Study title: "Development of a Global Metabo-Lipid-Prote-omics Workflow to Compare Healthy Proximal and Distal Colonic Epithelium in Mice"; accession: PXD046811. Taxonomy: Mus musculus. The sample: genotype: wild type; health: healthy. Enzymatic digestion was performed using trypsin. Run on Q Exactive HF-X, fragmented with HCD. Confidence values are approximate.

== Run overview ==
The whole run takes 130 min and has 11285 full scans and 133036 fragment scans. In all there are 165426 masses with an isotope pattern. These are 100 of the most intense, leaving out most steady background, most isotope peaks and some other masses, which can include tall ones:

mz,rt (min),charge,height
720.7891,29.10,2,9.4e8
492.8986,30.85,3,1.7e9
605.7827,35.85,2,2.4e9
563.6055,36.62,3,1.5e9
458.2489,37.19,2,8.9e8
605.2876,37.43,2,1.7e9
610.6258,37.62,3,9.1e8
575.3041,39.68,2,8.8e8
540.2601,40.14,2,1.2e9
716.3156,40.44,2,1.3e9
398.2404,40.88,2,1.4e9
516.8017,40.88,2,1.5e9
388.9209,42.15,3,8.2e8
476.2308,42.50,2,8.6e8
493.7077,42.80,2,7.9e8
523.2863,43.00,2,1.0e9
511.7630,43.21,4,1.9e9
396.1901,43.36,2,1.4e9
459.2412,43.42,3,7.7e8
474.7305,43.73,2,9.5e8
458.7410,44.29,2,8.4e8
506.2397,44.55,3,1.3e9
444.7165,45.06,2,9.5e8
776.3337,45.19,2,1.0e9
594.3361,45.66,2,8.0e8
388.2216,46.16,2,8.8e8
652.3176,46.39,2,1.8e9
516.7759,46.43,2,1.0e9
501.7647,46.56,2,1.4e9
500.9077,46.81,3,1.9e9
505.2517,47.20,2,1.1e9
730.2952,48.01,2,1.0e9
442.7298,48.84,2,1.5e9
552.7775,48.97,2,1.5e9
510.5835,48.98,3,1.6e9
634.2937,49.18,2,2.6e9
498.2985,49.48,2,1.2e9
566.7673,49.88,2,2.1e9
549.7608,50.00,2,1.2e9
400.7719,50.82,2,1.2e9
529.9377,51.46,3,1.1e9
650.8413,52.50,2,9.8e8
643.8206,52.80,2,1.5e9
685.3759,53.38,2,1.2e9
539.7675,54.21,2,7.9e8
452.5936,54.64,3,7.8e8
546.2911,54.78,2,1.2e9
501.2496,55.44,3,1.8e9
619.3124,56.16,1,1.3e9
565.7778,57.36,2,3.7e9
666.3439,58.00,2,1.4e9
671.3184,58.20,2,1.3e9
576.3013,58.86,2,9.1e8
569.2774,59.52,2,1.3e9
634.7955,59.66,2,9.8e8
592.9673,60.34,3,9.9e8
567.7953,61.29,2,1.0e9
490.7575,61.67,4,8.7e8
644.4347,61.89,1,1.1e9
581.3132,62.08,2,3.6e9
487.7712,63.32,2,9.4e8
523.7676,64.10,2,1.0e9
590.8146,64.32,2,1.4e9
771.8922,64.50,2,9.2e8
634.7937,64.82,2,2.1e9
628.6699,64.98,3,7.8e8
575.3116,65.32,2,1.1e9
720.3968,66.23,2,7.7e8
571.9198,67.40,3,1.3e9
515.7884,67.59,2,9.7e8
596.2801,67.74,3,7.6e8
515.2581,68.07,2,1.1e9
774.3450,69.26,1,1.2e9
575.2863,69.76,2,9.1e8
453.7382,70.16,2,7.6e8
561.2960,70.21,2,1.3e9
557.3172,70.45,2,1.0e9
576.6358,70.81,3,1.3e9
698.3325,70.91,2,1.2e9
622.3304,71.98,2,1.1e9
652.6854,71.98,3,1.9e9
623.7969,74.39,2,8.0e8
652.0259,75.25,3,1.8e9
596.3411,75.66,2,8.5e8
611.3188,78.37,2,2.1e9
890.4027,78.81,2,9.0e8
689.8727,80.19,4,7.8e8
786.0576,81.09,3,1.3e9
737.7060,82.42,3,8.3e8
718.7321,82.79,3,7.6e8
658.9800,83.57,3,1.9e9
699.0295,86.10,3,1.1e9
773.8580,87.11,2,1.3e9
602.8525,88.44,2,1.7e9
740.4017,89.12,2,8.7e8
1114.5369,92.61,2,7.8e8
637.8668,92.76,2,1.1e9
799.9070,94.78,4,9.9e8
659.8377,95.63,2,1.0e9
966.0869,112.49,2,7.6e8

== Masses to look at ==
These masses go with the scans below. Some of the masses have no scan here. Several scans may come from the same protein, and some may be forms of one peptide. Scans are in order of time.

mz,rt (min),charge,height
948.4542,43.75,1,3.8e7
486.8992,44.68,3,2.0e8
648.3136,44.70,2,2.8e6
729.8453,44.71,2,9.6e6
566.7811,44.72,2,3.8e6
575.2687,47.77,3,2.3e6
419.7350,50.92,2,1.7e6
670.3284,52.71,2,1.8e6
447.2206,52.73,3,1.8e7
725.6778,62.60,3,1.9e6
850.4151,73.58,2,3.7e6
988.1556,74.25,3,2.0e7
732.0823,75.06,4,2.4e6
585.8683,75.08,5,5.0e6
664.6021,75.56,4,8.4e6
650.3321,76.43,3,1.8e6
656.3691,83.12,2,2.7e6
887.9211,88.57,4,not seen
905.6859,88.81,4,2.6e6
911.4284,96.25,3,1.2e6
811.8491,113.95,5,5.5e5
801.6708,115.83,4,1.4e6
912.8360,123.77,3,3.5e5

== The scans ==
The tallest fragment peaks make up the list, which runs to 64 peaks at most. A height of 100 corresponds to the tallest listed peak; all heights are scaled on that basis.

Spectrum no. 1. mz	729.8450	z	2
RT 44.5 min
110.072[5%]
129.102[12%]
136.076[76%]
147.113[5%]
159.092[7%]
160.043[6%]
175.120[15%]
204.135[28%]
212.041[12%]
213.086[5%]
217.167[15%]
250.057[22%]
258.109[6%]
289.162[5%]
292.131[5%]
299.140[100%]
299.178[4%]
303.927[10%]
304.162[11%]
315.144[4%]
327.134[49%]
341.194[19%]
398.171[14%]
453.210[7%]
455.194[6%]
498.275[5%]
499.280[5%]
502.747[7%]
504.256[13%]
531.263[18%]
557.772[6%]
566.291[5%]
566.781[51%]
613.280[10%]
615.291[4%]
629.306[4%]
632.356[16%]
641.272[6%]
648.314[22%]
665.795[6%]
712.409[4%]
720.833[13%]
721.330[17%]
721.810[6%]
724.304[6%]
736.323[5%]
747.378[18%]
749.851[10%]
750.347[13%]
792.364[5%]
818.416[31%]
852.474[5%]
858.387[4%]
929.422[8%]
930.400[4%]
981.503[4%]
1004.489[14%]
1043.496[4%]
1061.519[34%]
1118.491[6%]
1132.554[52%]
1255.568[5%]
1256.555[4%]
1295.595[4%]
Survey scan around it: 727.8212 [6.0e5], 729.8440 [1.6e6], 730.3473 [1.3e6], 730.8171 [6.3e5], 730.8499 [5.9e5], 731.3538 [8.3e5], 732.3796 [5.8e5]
Suggested sequence: YYAGWADKYHGK [99%]
Peak labels: 299.140 a2 | 136.076 immonium Y | 1132.554 y10 | 566.781 y10++ | 327.134 b2 | 1061.519 y9 | 818.416 y7 | 204.135 y2 | 648.314 y11++ | 341.194 y3 | 531.263 y9++ | 747.378 y6 | 721.330 p-NH3++ | 632.356 y5 | 398.171 b3 | 1004.489 y8 | 504.256 y4 | 720.833 p-H2O++ | 129.102 y1-H2O | 613.280 a5 | 502.747 y8++ | 159.092 immonium W | 557.772 y10-H2O++ | 455.194 b4 | 1118.491 b9 | 641.272 b5 | 147.113 y1 | 292.131 internal YAG | 110.072 immonium H | 1255.568 b10 | 1043.496 y9-H2O | 315.144 internal AGW

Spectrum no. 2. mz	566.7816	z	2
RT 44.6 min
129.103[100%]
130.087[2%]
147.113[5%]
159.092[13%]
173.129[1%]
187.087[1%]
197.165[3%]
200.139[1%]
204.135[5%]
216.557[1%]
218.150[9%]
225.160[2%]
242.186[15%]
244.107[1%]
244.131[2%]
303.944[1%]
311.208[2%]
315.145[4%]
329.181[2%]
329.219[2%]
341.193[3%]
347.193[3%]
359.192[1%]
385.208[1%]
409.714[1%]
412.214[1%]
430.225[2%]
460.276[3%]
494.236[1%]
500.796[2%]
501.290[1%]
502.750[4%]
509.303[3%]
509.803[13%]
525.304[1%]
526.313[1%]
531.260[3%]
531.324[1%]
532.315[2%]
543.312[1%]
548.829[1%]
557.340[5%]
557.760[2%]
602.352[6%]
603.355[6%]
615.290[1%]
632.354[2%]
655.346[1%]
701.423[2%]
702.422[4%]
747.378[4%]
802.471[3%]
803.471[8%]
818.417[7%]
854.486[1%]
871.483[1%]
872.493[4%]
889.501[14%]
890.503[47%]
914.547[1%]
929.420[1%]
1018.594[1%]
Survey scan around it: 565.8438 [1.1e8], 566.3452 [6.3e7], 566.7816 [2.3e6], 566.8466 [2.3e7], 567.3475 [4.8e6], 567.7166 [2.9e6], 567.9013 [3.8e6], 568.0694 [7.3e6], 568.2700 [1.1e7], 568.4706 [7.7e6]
Relative to scan 1, the neutral mass is about 326.13 Da lighter. The two peak together, so the shorter may have broken off the longer in the ion source. Shared peaks include scan 1's y1, y2, y3, y5, y6, y7, y8++ and y9++. Shifted by that mass: scan 1's b5 to 315.145 (b3 here), b10 to 929.420 (b8 here).
Suggested sequence: AGWADKYHGK [99%]
Peak labels: 129.103 y1-H2O | 159.092 immonium W | 818.417 y7 | 204.135 y2 | 147.113 y1 | 502.750 y8++ | 747.378 y6 | 315.145 b3 | 531.260 y9++ | 341.193 y3 | 632.354 y5 | 130.087 y1-NH3 | 494.236 y8-NH3++ | 409.714 y7++ | 929.420 b8

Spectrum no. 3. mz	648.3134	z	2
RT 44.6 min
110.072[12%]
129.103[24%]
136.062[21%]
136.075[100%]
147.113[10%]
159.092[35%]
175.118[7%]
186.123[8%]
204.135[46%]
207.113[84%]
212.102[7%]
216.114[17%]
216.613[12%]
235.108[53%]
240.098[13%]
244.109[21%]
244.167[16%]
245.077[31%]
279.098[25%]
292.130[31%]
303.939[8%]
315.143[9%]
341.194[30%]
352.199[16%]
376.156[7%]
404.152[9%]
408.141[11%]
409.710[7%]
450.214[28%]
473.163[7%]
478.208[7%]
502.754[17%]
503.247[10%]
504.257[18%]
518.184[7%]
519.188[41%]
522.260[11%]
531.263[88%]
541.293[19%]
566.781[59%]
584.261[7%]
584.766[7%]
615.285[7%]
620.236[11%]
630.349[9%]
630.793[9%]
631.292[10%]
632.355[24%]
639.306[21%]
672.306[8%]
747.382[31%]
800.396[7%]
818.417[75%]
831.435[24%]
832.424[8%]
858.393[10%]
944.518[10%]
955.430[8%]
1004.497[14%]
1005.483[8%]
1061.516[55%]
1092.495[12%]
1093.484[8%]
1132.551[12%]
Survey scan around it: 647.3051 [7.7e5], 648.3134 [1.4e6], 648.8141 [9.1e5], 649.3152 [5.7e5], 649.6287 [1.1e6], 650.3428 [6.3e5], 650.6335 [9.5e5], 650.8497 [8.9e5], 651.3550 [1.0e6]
Relative to scan 1, this peptide measures about 163.06 Da lighter. The two peak together, so the shorter may have broken off the longer in the ion source. Recurring here: scan 1's y6, y7, y8, y8++, y9, y9++, y10 and y10++. Moved by the same mass: that scan's b3 to 235.108 (b2 here), b4 to 292.130 (b3 here), b5 to 478.208 (b4 here), b9 to 955.430 (b8 here), b10 to 1092.495 (b9 here).
Suggested sequence: YAGWADKYHGK [99%]
Peak labels: 136.075 immonium Y | 531.263 y9++ | 207.113 a2 | 818.417 y7 | 566.781 y10++ | 1061.516 y9 | 235.108 b2 | 204.135 y2 | 159.092 immonium W | 292.130 b3 | 747.382 y6 | 341.194 y3 | 450.214 a4 | 129.103 y1-H2O | 632.355 y5 | 639.306 p-H2O++ | 244.109 internal GW | 504.257 y4 | 502.754 y8++ | 216.114 internal GW-CO | 1004.497 y8 | 1132.551 y10 | 110.072 immonium H | 1092.495 b9 | 522.260 y9-H2O++ | 147.113 y1 | 315.143 internal AGW | 955.430 b8 | 186.123 y2-H2O | 478.208 b4 | 409.710 y7++

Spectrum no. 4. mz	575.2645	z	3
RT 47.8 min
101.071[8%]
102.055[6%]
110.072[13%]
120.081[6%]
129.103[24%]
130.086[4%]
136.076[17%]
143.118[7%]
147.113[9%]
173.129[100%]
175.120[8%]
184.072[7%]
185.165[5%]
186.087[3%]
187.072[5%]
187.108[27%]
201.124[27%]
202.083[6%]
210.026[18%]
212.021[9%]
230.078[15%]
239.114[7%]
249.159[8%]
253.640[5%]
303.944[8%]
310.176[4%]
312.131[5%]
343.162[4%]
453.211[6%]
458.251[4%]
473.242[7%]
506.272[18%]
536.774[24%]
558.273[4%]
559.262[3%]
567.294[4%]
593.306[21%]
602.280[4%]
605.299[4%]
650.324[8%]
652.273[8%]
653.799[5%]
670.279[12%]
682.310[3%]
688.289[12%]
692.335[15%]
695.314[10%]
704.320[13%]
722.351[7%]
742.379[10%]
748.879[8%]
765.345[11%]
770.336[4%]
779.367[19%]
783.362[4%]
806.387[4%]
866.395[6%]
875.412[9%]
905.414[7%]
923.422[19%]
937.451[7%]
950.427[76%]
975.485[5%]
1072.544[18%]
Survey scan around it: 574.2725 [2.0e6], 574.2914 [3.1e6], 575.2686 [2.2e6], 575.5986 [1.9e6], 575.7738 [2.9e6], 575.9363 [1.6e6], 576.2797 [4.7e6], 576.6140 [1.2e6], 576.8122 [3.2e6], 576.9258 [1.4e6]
Suggested sequence: THSTSSSIGSGESPFSR [90%]
Peak labels: 593.306 y5 | 779.367 y7 | 923.422 y9 | 506.272 y4 | 110.072 immonium H | 670.279 b7-H2O | 688.289 b7 | 175.120 y1 | 905.414 y9-H2O | 184.072 internal GSG-H2O | 722.351 y6 | 239.114 b2 | 102.055 immonium E | 453.211 y9-H2O++ | 120.081 immonium F | 202.083 internal GSG | 866.395 y8 | 253.640 y4++ | 783.362 b8-H2O
Likely co-fragmented peptide: TVGQYEYYK (2+), giving 147.113 y1 | 201.124 b2 | 310.176 y2 | 473.242 y3 | 602.280 y4 | 765.345 y5 | 950.427 y7

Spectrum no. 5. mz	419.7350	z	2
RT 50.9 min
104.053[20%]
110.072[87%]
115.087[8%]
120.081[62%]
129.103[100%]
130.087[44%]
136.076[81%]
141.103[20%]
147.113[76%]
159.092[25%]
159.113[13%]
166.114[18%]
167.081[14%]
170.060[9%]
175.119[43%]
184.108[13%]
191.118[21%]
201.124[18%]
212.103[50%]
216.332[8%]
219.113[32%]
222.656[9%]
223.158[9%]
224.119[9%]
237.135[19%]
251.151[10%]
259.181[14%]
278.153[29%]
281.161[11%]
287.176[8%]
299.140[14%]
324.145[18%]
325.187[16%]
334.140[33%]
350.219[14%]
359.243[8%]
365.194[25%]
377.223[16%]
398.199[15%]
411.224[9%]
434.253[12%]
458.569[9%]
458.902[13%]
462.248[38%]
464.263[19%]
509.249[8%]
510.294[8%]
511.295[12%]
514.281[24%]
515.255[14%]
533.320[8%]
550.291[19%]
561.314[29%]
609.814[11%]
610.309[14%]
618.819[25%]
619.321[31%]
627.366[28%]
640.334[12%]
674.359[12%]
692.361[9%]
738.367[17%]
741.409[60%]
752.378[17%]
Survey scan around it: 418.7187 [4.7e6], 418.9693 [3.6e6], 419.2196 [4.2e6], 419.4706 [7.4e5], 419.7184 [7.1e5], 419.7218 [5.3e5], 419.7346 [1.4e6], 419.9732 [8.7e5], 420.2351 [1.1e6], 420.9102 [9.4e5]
Suggested sequence: NPLVHMK [55%] / PNLVHMK [15%]
Peak labels (top candidate): 129.103 y1-H2O | 110.072 immonium H | 147.113 y1 | 212.103 b2 | 130.087 y1-NH3 | 278.153 y2 | 561.314 b5 | 627.366 y5 | 514.281 y4 | 104.053 immonium M | 325.187 b3 | 350.219 internal LVH | 184.108 a2 | 281.161 b5++ | 411.224 p-NH3++ | 692.361 b6 | 533.320 a5

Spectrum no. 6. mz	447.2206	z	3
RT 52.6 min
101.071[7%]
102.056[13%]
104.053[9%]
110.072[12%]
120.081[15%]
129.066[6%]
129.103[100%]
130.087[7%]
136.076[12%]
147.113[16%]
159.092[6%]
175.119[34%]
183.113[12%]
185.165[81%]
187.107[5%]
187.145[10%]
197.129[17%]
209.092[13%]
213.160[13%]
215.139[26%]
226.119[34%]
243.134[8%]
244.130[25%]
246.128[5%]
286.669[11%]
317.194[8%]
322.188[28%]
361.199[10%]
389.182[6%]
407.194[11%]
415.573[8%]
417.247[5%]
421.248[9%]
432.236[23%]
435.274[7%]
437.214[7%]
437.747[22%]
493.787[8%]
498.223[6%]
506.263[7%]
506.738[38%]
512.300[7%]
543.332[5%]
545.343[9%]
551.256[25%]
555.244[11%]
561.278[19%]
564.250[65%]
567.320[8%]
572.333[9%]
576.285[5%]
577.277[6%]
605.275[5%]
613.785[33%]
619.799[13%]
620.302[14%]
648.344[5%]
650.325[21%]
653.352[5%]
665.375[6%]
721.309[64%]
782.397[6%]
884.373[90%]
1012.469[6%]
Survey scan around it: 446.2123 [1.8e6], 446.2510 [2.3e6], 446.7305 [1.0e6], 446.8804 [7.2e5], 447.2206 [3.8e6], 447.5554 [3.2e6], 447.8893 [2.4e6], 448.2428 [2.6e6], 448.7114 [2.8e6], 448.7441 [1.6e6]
Suggested sequence: LVDKYC(+57.02)EAWR [99%]
Peak labels: 884.373 y6 | 185.165 a2 | 564.250 y8++ | 721.309 y5 | 506.738 y7++ | 175.119 y1 | 613.785 y9++ | 244.130 internal DK | 432.236 y3 | 561.278 y4 | 102.056 immonium E | 213.160 b2 | 136.076 immonium Y | 555.244 y8-H2O++ | 407.194 internal DKY | 361.199 y2 | 506.263 internal VDKY | 159.092 immonium W | 1012.469 y7 | 498.223 y7-NH3++ | 605.275 y9-NH3++

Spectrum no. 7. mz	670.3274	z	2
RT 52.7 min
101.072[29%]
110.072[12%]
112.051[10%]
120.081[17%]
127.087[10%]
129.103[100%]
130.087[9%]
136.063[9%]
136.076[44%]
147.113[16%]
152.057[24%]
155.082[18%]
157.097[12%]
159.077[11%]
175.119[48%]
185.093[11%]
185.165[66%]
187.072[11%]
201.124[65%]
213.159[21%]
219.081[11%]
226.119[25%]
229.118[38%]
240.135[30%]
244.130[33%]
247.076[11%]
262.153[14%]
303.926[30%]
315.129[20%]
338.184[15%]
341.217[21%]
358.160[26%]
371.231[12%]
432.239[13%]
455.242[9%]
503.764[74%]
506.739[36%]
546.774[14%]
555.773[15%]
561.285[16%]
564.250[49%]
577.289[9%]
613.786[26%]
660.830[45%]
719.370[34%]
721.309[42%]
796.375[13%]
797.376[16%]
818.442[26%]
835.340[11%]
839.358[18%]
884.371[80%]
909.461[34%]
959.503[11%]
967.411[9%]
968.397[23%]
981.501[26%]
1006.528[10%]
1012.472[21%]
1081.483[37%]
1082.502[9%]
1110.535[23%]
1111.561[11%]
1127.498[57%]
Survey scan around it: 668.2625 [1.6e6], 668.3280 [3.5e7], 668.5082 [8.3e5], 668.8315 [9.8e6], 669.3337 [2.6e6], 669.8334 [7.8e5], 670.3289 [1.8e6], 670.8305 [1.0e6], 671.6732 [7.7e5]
The same neutral mass as scan 6, at another charge and at about the same time. Recurring here: that scan's y3, y4, y5, y6, y7, y7++, y8++ and y9++.
Suggested sequence: LVDKYC(+57.02)EAWR [99%]
Peak labels: 884.371 y6 | 185.165 a2 | 1127.498 y8 | 564.250 y8++ | 175.119 y1 | 136.076 immonium Y | 721.309 y5 | 506.739 y7++ | 613.786 y9++ | 213.159 b2 | 1012.472 y7 | 561.285 y4 | 432.239 y3

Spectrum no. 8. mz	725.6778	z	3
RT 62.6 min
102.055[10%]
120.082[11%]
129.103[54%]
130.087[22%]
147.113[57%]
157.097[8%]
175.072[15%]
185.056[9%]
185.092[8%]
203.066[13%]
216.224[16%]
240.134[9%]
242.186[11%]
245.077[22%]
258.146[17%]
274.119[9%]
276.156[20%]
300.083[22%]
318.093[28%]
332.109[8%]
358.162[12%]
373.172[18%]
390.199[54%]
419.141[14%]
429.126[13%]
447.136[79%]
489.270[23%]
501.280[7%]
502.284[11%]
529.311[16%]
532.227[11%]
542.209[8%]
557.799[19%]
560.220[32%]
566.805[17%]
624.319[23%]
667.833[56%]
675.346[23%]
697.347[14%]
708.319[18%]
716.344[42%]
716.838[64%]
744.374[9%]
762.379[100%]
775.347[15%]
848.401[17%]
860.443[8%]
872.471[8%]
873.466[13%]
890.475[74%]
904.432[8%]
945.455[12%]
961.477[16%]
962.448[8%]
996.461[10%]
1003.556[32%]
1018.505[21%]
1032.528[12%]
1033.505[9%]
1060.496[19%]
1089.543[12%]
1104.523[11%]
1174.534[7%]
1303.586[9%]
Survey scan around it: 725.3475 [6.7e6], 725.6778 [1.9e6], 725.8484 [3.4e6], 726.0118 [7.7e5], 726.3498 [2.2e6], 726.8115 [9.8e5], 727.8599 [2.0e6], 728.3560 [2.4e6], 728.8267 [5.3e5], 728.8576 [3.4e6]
Suggested sequence: PSTGEVIC(+57.02)QVAEGNKEDVDK [60%]
Peak labels: 147.113 y1 | 129.103 y1-H2O | 716.344 y6-NH3 | 130.087 y1-NH3 | 258.146 a3 | 945.455 y17++ | 1104.523 y10 | 102.055 immonium E | 185.092 b2 | 157.097 a2 | 904.432 y8

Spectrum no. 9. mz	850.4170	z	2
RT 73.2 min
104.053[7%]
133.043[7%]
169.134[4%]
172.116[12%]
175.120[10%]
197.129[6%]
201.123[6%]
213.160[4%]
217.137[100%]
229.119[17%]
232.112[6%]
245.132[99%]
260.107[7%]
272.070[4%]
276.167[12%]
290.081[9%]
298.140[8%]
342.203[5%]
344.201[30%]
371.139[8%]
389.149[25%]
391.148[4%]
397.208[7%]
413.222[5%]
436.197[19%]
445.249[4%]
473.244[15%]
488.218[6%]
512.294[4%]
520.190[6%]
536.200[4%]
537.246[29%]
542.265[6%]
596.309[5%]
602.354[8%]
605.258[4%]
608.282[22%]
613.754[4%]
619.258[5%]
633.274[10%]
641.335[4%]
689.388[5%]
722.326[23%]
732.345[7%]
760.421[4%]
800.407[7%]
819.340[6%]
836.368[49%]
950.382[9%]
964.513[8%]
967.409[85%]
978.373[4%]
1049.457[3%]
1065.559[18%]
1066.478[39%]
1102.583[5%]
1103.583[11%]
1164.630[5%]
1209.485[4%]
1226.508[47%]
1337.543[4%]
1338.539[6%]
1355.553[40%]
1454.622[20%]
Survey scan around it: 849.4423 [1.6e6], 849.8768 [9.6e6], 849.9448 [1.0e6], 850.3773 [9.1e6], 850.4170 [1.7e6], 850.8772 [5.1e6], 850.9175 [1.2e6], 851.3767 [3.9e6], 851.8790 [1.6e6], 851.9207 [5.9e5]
Suggested sequence: TTDM(+15.99)AVTGFASPLSTGK [90%]
Peak labels: 1065.559 y11 | 964.513 y10 | 602.354 y6 | 104.053 immonium M | 1164.630 y12 | 689.388 y7 | 445.249 y9-H2O++ | 536.200 b5 | 760.421 y8
Likely co-fragmented peptide: MIVEC(+57.02)VMNNATC(+57.02)TR (2+), giving 175.120 y1 | 245.132 b2 | 276.167 y2 | 344.201 b3 | 436.197 y3 | 473.244 b4 | 537.246 y4 | 608.282 y5 | 633.274 b5 | 722.326 y6 | 732.345 b6 | 836.368 y7 | 967.409 y8 | 1066.478 y9 | 1226.508 y10 | 1355.553 y11 | 1454.622 y12

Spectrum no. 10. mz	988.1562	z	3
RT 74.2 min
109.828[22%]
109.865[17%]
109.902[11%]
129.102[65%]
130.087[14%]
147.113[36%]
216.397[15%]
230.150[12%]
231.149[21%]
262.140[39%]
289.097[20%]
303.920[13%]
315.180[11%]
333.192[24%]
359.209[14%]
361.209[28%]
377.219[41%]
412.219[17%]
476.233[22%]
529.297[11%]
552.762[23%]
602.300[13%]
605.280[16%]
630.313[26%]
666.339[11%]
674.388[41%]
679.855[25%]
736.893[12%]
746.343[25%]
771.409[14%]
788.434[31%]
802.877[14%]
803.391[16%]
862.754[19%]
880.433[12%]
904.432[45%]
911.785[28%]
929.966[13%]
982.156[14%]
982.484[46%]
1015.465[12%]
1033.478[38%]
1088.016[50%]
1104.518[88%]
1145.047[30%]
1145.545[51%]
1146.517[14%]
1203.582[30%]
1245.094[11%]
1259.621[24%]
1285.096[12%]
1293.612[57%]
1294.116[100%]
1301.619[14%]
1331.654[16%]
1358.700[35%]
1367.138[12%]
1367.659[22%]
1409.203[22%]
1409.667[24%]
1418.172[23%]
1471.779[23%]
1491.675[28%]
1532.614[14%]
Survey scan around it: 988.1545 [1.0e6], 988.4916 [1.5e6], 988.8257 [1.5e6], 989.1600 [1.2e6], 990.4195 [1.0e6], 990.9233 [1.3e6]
Suggested sequence: KTFPTVNPSTGEVIC(+57.02)QVAEGNKEDVDK [99%]
Peak labels: 1294.116 y24++ iso1 | 1104.518 y10 | 129.102 y1-H2O | 1293.612 y24++ | 1145.545 y21++ iso1 | 1088.016 y20++ | 982.484 p-NH3+++ | 904.432 y8 | 377.219 b3 | 674.388 b6 | 262.140 y2 | 1033.478 y9 | 147.113 y1 | 1358.700 b13 | 788.434 b7 | 1203.582 y11 | 1145.047 y21++ | 361.209 y3 | 1491.675 y13 | 630.313 b12++ | 679.855 b13++ | 746.343 y13++ | 1259.621 b12 | 552.762 y10++ | 1471.779 b14 | 476.233 y4 | 289.097 internal C(+57.02)Q | 862.754 y24+++ | 412.219 internal PTVN | 605.280 y5 | 1331.654 y12 | 802.877 y14++ | 130.087 y1-NH3 | 982.156 p-H2O+++ | 359.209 b3-H2O | 1301.619 b24++ | 771.409 b7-NH3 | 929.966 b17++ | 602.300 y11++ | 230.150 b2 | 1367.138 y25++ | 1015.465 y9-H2O | 1285.096 y24-NH3++ | 880.433 b16++ | 1245.094 y23++

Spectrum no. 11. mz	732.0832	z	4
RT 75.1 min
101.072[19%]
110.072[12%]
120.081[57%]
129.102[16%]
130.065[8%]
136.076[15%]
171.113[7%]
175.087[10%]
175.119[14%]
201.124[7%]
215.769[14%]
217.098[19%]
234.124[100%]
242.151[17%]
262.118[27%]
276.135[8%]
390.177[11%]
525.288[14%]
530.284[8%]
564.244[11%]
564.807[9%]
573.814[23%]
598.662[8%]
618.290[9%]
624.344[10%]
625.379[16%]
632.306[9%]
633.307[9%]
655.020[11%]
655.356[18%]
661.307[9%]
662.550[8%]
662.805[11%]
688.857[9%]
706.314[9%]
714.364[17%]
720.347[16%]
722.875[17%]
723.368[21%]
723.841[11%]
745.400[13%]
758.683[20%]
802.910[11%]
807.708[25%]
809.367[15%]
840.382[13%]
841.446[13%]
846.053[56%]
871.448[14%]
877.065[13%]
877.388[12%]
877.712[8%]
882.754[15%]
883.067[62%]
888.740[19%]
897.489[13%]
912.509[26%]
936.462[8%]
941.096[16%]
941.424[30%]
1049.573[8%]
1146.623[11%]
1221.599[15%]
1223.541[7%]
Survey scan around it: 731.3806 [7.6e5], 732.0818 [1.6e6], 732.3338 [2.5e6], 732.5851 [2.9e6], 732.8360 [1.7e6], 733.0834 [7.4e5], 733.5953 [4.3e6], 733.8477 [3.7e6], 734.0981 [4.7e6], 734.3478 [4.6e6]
Suggested sequence: NFQDFDC(+57.02)QEHDIETPHGMVHVTIR [99%]
Peak labels: 234.124 a2 | 120.081 immonium F | 846.053 y21+++ | 262.118 b2 | 912.509 y8 | 807.708 y20+++ | 573.814 y10++ | 758.683 y19+++ | 101.072 immonium Q | 888.740 y22+++ | 242.151 y6+++ | 720.347 y18+++ | 625.379 y5 | 175.119 y1 | 525.288 y9++ | 871.448 y15++ | 745.400 y13++ | 110.072 immonium H | 1146.623 y10 | 802.910 y14++ | 390.177 b3 | 624.344 y11++ | 688.857 y12++ | 564.807 y10-H2O++ | 1049.573 y9 | 276.135 internal FQ | 201.124 internal VT

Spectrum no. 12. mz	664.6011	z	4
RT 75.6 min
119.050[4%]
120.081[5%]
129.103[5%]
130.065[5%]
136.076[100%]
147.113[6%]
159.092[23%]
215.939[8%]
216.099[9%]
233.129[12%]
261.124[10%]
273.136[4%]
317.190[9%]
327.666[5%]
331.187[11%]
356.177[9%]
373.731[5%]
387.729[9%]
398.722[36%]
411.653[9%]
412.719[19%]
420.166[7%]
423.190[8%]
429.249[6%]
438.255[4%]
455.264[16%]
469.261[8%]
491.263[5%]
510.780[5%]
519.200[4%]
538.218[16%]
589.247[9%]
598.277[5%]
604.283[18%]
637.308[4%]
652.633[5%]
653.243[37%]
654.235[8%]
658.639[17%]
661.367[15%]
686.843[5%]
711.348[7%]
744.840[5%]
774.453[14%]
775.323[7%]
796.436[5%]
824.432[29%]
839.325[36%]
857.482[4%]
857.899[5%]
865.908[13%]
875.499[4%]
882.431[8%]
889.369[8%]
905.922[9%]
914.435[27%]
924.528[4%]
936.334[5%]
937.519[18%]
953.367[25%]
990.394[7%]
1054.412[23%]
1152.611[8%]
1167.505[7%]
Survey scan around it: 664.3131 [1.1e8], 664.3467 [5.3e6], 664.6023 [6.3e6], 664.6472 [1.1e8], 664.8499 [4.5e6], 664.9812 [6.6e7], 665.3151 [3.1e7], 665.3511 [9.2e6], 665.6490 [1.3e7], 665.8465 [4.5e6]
Suggested sequence: MGATIVLQM(+15.99)VC(+57.02)LVNAELYPTFIR [45%] / M(+15.99)GATIVLQMVC(+57.02)LVNAELYPTFIR [10%]
Peak labels (top candidate): 136.076 immonium Y | 398.722 y6++ | 455.264 y7++ | 317.190 y5++ | 510.780 y8-H2O++ | 796.436 y6 | 120.081 immonium F

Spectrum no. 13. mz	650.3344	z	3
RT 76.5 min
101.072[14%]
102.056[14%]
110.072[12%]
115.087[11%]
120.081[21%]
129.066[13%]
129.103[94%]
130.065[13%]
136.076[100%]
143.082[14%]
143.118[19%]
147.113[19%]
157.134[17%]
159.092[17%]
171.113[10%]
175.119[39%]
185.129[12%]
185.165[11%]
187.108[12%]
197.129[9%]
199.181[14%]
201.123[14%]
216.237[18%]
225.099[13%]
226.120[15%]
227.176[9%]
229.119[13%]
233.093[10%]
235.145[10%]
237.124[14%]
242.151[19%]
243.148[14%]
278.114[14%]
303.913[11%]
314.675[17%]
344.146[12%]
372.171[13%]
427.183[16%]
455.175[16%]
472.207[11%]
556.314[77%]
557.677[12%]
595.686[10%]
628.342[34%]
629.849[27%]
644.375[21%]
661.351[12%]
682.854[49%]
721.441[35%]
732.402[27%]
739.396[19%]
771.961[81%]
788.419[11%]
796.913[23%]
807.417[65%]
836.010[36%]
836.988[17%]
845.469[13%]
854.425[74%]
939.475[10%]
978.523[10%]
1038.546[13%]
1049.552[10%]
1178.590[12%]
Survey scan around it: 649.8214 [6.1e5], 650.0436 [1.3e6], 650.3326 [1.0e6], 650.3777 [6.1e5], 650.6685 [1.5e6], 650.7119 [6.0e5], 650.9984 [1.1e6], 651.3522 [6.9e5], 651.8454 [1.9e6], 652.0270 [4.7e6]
Suggested sequence: AGIDDISVENKPLYQMR [99%]
Peak labels: 136.076 immonium Y | 854.425 y14++ | 807.417 y6 | 682.854 y11++ | 175.119 y1 | 796.913 y13++ | 739.396 y12++ | 242.151 b3 | 102.056 immonium E | 101.072 a2 | 129.066 b2 | 1178.590 y9 | 344.146 internal IDD | 472.207 b5 | 939.475 y16++ | 1049.552 y8

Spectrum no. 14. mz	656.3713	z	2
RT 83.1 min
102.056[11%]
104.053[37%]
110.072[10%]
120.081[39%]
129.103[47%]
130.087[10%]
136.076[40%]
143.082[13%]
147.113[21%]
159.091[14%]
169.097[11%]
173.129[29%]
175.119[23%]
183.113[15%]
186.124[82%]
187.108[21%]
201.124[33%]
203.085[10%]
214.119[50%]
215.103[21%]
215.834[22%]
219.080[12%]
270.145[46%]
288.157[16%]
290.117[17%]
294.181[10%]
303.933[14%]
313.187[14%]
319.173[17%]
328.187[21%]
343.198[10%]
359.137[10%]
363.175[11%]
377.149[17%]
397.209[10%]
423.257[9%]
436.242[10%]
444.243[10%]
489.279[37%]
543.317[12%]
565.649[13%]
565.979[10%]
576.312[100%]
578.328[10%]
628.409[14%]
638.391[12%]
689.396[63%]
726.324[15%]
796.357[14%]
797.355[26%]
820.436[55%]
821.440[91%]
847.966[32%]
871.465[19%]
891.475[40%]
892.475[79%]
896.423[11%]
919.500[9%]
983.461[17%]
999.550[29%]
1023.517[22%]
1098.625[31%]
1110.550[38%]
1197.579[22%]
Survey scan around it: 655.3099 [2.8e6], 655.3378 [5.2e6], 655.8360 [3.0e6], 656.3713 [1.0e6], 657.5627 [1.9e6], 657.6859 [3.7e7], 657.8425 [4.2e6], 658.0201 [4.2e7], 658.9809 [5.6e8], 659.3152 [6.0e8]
Suggested sequence: NVVSGGYLVLYK [90%]
Peak labels: 186.124 a2 | 214.119 b2 | 129.103 y1-H2O | 136.076 immonium Y | 1098.625 y10 | 999.550 y9 | 147.113 y1 | 871.465 b9-H2O | 313.187 b3 | 130.087 y1-NH3 | 423.257 y3
Likely co-fragmented peptide: LSSMAMISGLSGR (2+), giving 175.119 y1 | 201.124 b2 | 288.157 b3 | 319.173 y3 | 489.279 y5 | 576.312 y6 | 689.396 y7 | 820.436 y8 | 891.475 y9

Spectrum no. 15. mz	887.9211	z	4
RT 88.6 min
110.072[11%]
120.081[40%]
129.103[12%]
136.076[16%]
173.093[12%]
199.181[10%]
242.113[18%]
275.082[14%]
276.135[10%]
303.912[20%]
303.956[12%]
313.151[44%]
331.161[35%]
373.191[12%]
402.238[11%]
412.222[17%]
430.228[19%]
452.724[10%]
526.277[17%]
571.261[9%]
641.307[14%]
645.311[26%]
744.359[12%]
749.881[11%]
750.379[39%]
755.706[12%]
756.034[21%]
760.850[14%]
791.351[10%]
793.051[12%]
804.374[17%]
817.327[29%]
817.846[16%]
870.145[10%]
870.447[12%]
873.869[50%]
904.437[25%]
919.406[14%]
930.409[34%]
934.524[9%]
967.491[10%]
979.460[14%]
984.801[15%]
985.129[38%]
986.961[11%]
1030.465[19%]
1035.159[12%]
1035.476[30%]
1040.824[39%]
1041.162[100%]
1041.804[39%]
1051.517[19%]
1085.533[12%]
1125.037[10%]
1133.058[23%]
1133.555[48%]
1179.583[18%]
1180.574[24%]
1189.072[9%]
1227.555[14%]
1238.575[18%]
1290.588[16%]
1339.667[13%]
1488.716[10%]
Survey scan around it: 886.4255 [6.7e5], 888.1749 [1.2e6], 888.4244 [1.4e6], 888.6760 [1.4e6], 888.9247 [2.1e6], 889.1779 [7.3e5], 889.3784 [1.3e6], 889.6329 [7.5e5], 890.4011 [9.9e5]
Suggested sequence: ATSAVPAPNHQPEVFC(+57.02)NQIFINNEWHDAVSR [60%]
Peak labels: 313.151 b4-H2O | 120.081 immonium F | 331.161 b4 | 430.228 b5 | 242.113 b3-H2O | 412.222 b5-H2O | 1227.555 y10 | 744.359 y12++ | 173.093 b2 | 402.238 a5 | 110.072 immonium H | 1125.037 y18++

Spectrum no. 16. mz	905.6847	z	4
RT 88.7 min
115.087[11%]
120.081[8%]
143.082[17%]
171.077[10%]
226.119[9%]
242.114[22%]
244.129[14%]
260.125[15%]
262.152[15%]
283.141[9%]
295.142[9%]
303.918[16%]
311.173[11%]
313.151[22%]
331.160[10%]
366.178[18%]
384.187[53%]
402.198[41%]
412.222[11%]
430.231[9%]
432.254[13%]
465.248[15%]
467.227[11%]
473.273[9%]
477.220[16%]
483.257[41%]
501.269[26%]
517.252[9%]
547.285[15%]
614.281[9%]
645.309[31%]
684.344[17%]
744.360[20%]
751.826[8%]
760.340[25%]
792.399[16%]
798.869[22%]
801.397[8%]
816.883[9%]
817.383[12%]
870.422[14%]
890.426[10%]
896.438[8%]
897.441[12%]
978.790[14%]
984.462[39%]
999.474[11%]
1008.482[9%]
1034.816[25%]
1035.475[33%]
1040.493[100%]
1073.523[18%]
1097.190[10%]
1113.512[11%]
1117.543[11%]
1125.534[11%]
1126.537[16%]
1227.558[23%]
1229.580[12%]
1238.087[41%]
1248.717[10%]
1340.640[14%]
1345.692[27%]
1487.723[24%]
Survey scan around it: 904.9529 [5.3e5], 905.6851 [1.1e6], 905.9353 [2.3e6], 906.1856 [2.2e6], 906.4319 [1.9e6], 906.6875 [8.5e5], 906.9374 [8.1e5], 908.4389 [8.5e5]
Suggested sequence: AATSAVPAPNHQPEVFC(+57.02)NQIFINNEWHDAVSR [99%]
Peak labels: 1040.493 y26+++ | 384.187 b5-H2O | 402.198 b5 | 1238.087 y20++ | 483.257 b6-H2O | 984.462 y24+++ | 645.309 internal PAPNHQ | 501.269 b6 | 1487.723 y12 | 1227.558 y10 | 313.151 b4-H2O | 242.114 internal ATS-H2O | 744.360 y12++ | 1073.523 y27+++ | 143.082 b2 | 684.344 y6 | 792.399 y13-NH3++ | 477.220 internal PNHQ | 547.285 y5 | 262.152 y2 | 260.125 internal ATS | 244.129 b3 | 1340.640 y11 | 870.422 y7 | 432.254 y4 | 1229.580 y20-NH3++ | 115.087 a2 | 999.474 y8 | 1113.512 y9 | 331.160 b4 | 1097.190 y28+++ | 614.281 y10++ | 473.273 a6 | 226.119 b3-H2O | 517.252 internal PAPNH | 283.141 internal APN | 120.081 immonium F

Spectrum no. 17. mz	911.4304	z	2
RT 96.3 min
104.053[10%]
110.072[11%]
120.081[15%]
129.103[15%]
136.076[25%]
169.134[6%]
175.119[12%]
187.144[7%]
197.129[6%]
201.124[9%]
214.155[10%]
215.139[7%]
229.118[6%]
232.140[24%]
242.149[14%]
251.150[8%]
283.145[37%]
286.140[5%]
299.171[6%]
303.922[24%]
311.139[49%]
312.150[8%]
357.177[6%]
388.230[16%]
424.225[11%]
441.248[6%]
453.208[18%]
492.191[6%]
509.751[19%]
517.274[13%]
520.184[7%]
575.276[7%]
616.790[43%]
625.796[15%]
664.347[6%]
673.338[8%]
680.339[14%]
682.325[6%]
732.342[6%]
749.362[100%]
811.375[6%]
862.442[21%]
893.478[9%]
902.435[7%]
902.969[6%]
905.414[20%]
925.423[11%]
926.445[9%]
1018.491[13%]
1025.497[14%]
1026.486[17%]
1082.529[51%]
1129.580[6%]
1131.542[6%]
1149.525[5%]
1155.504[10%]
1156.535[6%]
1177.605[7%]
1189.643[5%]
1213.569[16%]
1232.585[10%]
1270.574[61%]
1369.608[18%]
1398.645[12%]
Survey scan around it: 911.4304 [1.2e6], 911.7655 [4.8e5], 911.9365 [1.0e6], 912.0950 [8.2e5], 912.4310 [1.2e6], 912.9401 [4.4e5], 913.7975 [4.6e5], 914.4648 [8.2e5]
Suggested sequence: YFLQGMGYIPSASMTR [90%]
Peak labels: 749.362 y7 | 1270.574 y12 | 1082.529 y10 | 311.139 b2 | 283.145 a2 | 136.076 immonium Y | 862.442 y8 | 1213.569 y11 | 120.081 immonium F | 242.149 internal LQ | 1025.497 y9 | 175.119 y1 | 1398.645 y13 | 424.225 b3 | 104.053 immonium M | 214.155 internal LQ-CO | 902.435 p-H2O++ | 299.171 internal LQG | 732.342 y7-NH3
Likely co-fragmented peptide: HAHLTDTEIMTLVDETNMYEGVGR (3+), giving 232.140 y2 | 388.230 y4 | 517.274 y5 | 680.339 y6 | 811.375 y7 | 905.414 b8 | 925.423 y8 | 1018.491 b9 | 1155.504 y10 | 1369.608 y12

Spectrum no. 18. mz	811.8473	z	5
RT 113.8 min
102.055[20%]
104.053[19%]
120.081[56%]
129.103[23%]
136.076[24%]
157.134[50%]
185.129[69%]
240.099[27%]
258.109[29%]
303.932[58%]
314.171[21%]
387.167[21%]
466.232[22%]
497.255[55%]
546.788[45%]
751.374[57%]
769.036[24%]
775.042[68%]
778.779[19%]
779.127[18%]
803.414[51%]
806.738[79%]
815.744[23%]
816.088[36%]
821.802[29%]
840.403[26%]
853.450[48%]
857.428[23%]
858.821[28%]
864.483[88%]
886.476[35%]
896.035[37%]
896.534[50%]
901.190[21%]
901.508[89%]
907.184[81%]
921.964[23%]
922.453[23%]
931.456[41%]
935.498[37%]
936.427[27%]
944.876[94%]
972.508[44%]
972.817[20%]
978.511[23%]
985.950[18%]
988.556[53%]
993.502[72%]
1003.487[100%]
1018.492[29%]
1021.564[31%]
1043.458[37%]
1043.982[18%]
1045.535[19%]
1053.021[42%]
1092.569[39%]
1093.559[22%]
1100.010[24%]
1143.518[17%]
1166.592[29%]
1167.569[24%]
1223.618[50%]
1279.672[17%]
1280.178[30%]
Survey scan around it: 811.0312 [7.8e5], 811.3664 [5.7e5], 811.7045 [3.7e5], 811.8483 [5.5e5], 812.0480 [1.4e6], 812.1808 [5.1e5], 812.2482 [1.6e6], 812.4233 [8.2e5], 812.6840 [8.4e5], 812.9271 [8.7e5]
Suggested sequence: VGHLSEGAIEVMIQQENTSIKPILQVINIRPISTGNR [90%]
Peak labels: 1003.487 b19-H2O++ | 944.876 y25+++ | 864.483 y23+++ | 907.184 y24+++ | 993.502 b10 | 751.374 b8 | 497.255 b10++ | 988.556 y26+++ | 1223.618 b12 | 896.534 y16++ iso1 | 546.788 b11++ | 1092.569 b11 | 896.035 y16++ | 821.802 y22+++ | 258.109 internal EGA | 240.099 internal EGA-H2O | 129.103 a2 | 314.171 internal AIE | 102.055 immonium E | 104.053 immonium M

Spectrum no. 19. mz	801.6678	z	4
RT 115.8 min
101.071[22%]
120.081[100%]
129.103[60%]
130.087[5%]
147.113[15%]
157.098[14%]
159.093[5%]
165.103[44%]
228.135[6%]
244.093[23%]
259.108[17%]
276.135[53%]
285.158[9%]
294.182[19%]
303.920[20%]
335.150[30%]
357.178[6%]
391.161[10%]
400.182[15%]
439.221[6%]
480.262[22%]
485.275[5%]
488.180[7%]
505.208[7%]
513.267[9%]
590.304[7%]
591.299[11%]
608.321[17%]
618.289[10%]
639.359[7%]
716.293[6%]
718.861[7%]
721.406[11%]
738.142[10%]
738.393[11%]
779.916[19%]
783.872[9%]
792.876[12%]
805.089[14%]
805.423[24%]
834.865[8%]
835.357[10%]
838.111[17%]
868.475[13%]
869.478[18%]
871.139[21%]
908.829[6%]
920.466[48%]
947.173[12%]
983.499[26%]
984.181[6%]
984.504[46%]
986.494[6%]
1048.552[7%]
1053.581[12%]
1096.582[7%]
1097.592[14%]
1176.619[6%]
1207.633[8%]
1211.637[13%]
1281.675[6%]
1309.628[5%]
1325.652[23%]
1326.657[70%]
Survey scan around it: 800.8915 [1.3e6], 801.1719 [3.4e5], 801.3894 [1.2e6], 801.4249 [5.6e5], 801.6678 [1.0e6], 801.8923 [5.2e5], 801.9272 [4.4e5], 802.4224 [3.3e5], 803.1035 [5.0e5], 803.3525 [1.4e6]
Suggested sequence: unassigned
Some peaks fit a peptide that may have been co-isolated: FQDNLDFIQWFK (2+), giving 147.113 y1 | 276.135 b2 | 294.182 y2 | 391.161 b3 | 480.262 y3 | 505.208 b4 | 608.321 y4 | 618.289 b5 | 721.406 y5 | 868.475 y6 | 983.499 y7 | 1096.582 y8 | 1325.652 y10

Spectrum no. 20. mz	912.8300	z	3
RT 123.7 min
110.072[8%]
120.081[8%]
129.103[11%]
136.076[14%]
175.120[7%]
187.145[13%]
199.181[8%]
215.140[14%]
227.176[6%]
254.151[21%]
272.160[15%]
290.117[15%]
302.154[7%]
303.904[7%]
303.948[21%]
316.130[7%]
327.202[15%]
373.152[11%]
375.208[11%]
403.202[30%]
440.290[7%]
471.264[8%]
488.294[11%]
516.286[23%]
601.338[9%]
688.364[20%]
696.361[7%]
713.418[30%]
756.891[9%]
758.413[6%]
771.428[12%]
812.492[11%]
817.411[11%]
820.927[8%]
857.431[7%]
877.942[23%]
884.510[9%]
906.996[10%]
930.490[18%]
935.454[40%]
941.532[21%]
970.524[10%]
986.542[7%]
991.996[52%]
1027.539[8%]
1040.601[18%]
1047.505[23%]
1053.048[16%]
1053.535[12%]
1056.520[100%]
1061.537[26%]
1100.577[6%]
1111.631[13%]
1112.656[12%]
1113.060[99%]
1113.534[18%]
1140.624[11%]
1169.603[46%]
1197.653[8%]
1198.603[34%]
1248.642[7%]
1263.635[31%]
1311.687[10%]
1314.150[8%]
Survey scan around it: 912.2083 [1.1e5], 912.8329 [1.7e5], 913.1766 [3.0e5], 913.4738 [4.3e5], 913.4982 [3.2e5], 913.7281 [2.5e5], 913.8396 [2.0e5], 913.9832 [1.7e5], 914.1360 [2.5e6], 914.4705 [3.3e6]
Suggested sequence: FGLAHLM(+15.99)ALGLGPW(+31.99)LAVEVPDLIQK [40%]
Peak labels: 713.418 y6 | 941.532 y8 | 1040.601 y9 | 1111.631 y10 | 1140.624 b11 | 812.492 y7 | 129.103 y1-H2O | 970.524 b9 | 756.891 b14++ | 120.081 immonium F | 110.072 immonium H | 471.264 y8++ | 1027.539 b10 | 1197.653 b12 | 857.431 b8

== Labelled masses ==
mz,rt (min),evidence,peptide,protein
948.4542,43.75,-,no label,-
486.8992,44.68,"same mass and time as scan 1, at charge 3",YYAGWADKYHGK,Aldh2
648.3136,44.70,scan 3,YAGWADKYHGK,Aldh2
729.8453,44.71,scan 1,YYAGWADKYHGK,Aldh2
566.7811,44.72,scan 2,AGWADKYHGK,Aldh2
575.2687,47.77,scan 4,THSTSSSIGSGESPFSR,Ndrg3
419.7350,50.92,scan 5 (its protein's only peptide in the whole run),NPLVHMK (uncertain),"Cfap44, if the peptide is right (rests on one peptide)"
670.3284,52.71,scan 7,LVDKYC(+57.02)EAWR,Col15a1
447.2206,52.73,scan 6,LVDKYC(+57.02)EAWR,Col15a1
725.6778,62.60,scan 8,PSTGEVIC(+57.02)QVAEGNKEDVDK (uncertain),"Aldh2, if the peptide is right"
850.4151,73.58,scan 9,TTDM(+15.99)AVTGFASPLSTGK,Col15a1
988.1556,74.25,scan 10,KTFPTVNPSTGEVIC(+57.02)QVAEGNKEDVDK,Aldh2
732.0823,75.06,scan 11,NFQDFDC(+57.02)QEHDIETPHGMVHVTIR,Ndrg3
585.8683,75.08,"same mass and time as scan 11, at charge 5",NFQDFDC(+57.02)QEHDIETPHGMVHVTIR,Ndrg3
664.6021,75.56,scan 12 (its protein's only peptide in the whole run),MGATIVLQM(+15.99)VC(+57.02)LVNAELYPTFIR (only a guess),"Slc22a1, if the peptide is right (rests on one peptide)"
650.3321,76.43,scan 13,AGIDDISVENKPLYQMR,Ttc7a
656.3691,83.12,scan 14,NVVSGGYLVLYK,Birc6
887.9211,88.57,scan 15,ATSAVPAPNHQPEVFC(+57.02)NQIFINNEWHDAVSR (uncertain),"Aldh2, if the peptide is right"
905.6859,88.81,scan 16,AATSAVPAPNHQPEVFC(+57.02)NQIFINNEWHDAVSR,Aldh2
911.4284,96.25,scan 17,YFLQGMGYIPSASMTR,Ndrg3
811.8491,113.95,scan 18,VGHLSEGAIEVMIQQENTSIKPILQVINIRPISTGNR,Rpa1
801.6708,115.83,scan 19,no label,-
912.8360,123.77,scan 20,FGLAHLM(+15.99)ALGLGPW(+31.99)LAVEVPDLIQK (only a guess),"Ufc1, if the peptide is right"

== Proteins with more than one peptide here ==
- Scans 1, 2, 3, 10 and 16: 5 peptides of Aldehyde dehydrogenase, mitochondrial (Aldh2, P47738). These scans cover residues 22-80 and 150-161 of its 519 residues. Scans 8 and 15 may belong here too.
- Scans 4, 11 and 17: 3 peptides of Protein NDRG3 (Ndrg3, Q9QYF9). These scans cover residues 24-47, 308-323 and 329-345 of its 375 residues.
- Scans 6, 7 and 9: 2 peptides of Collagen alpha-1(XV) chain (Col15a1, O35206). These scans cover residues 1313-1339 of its 1367 residues.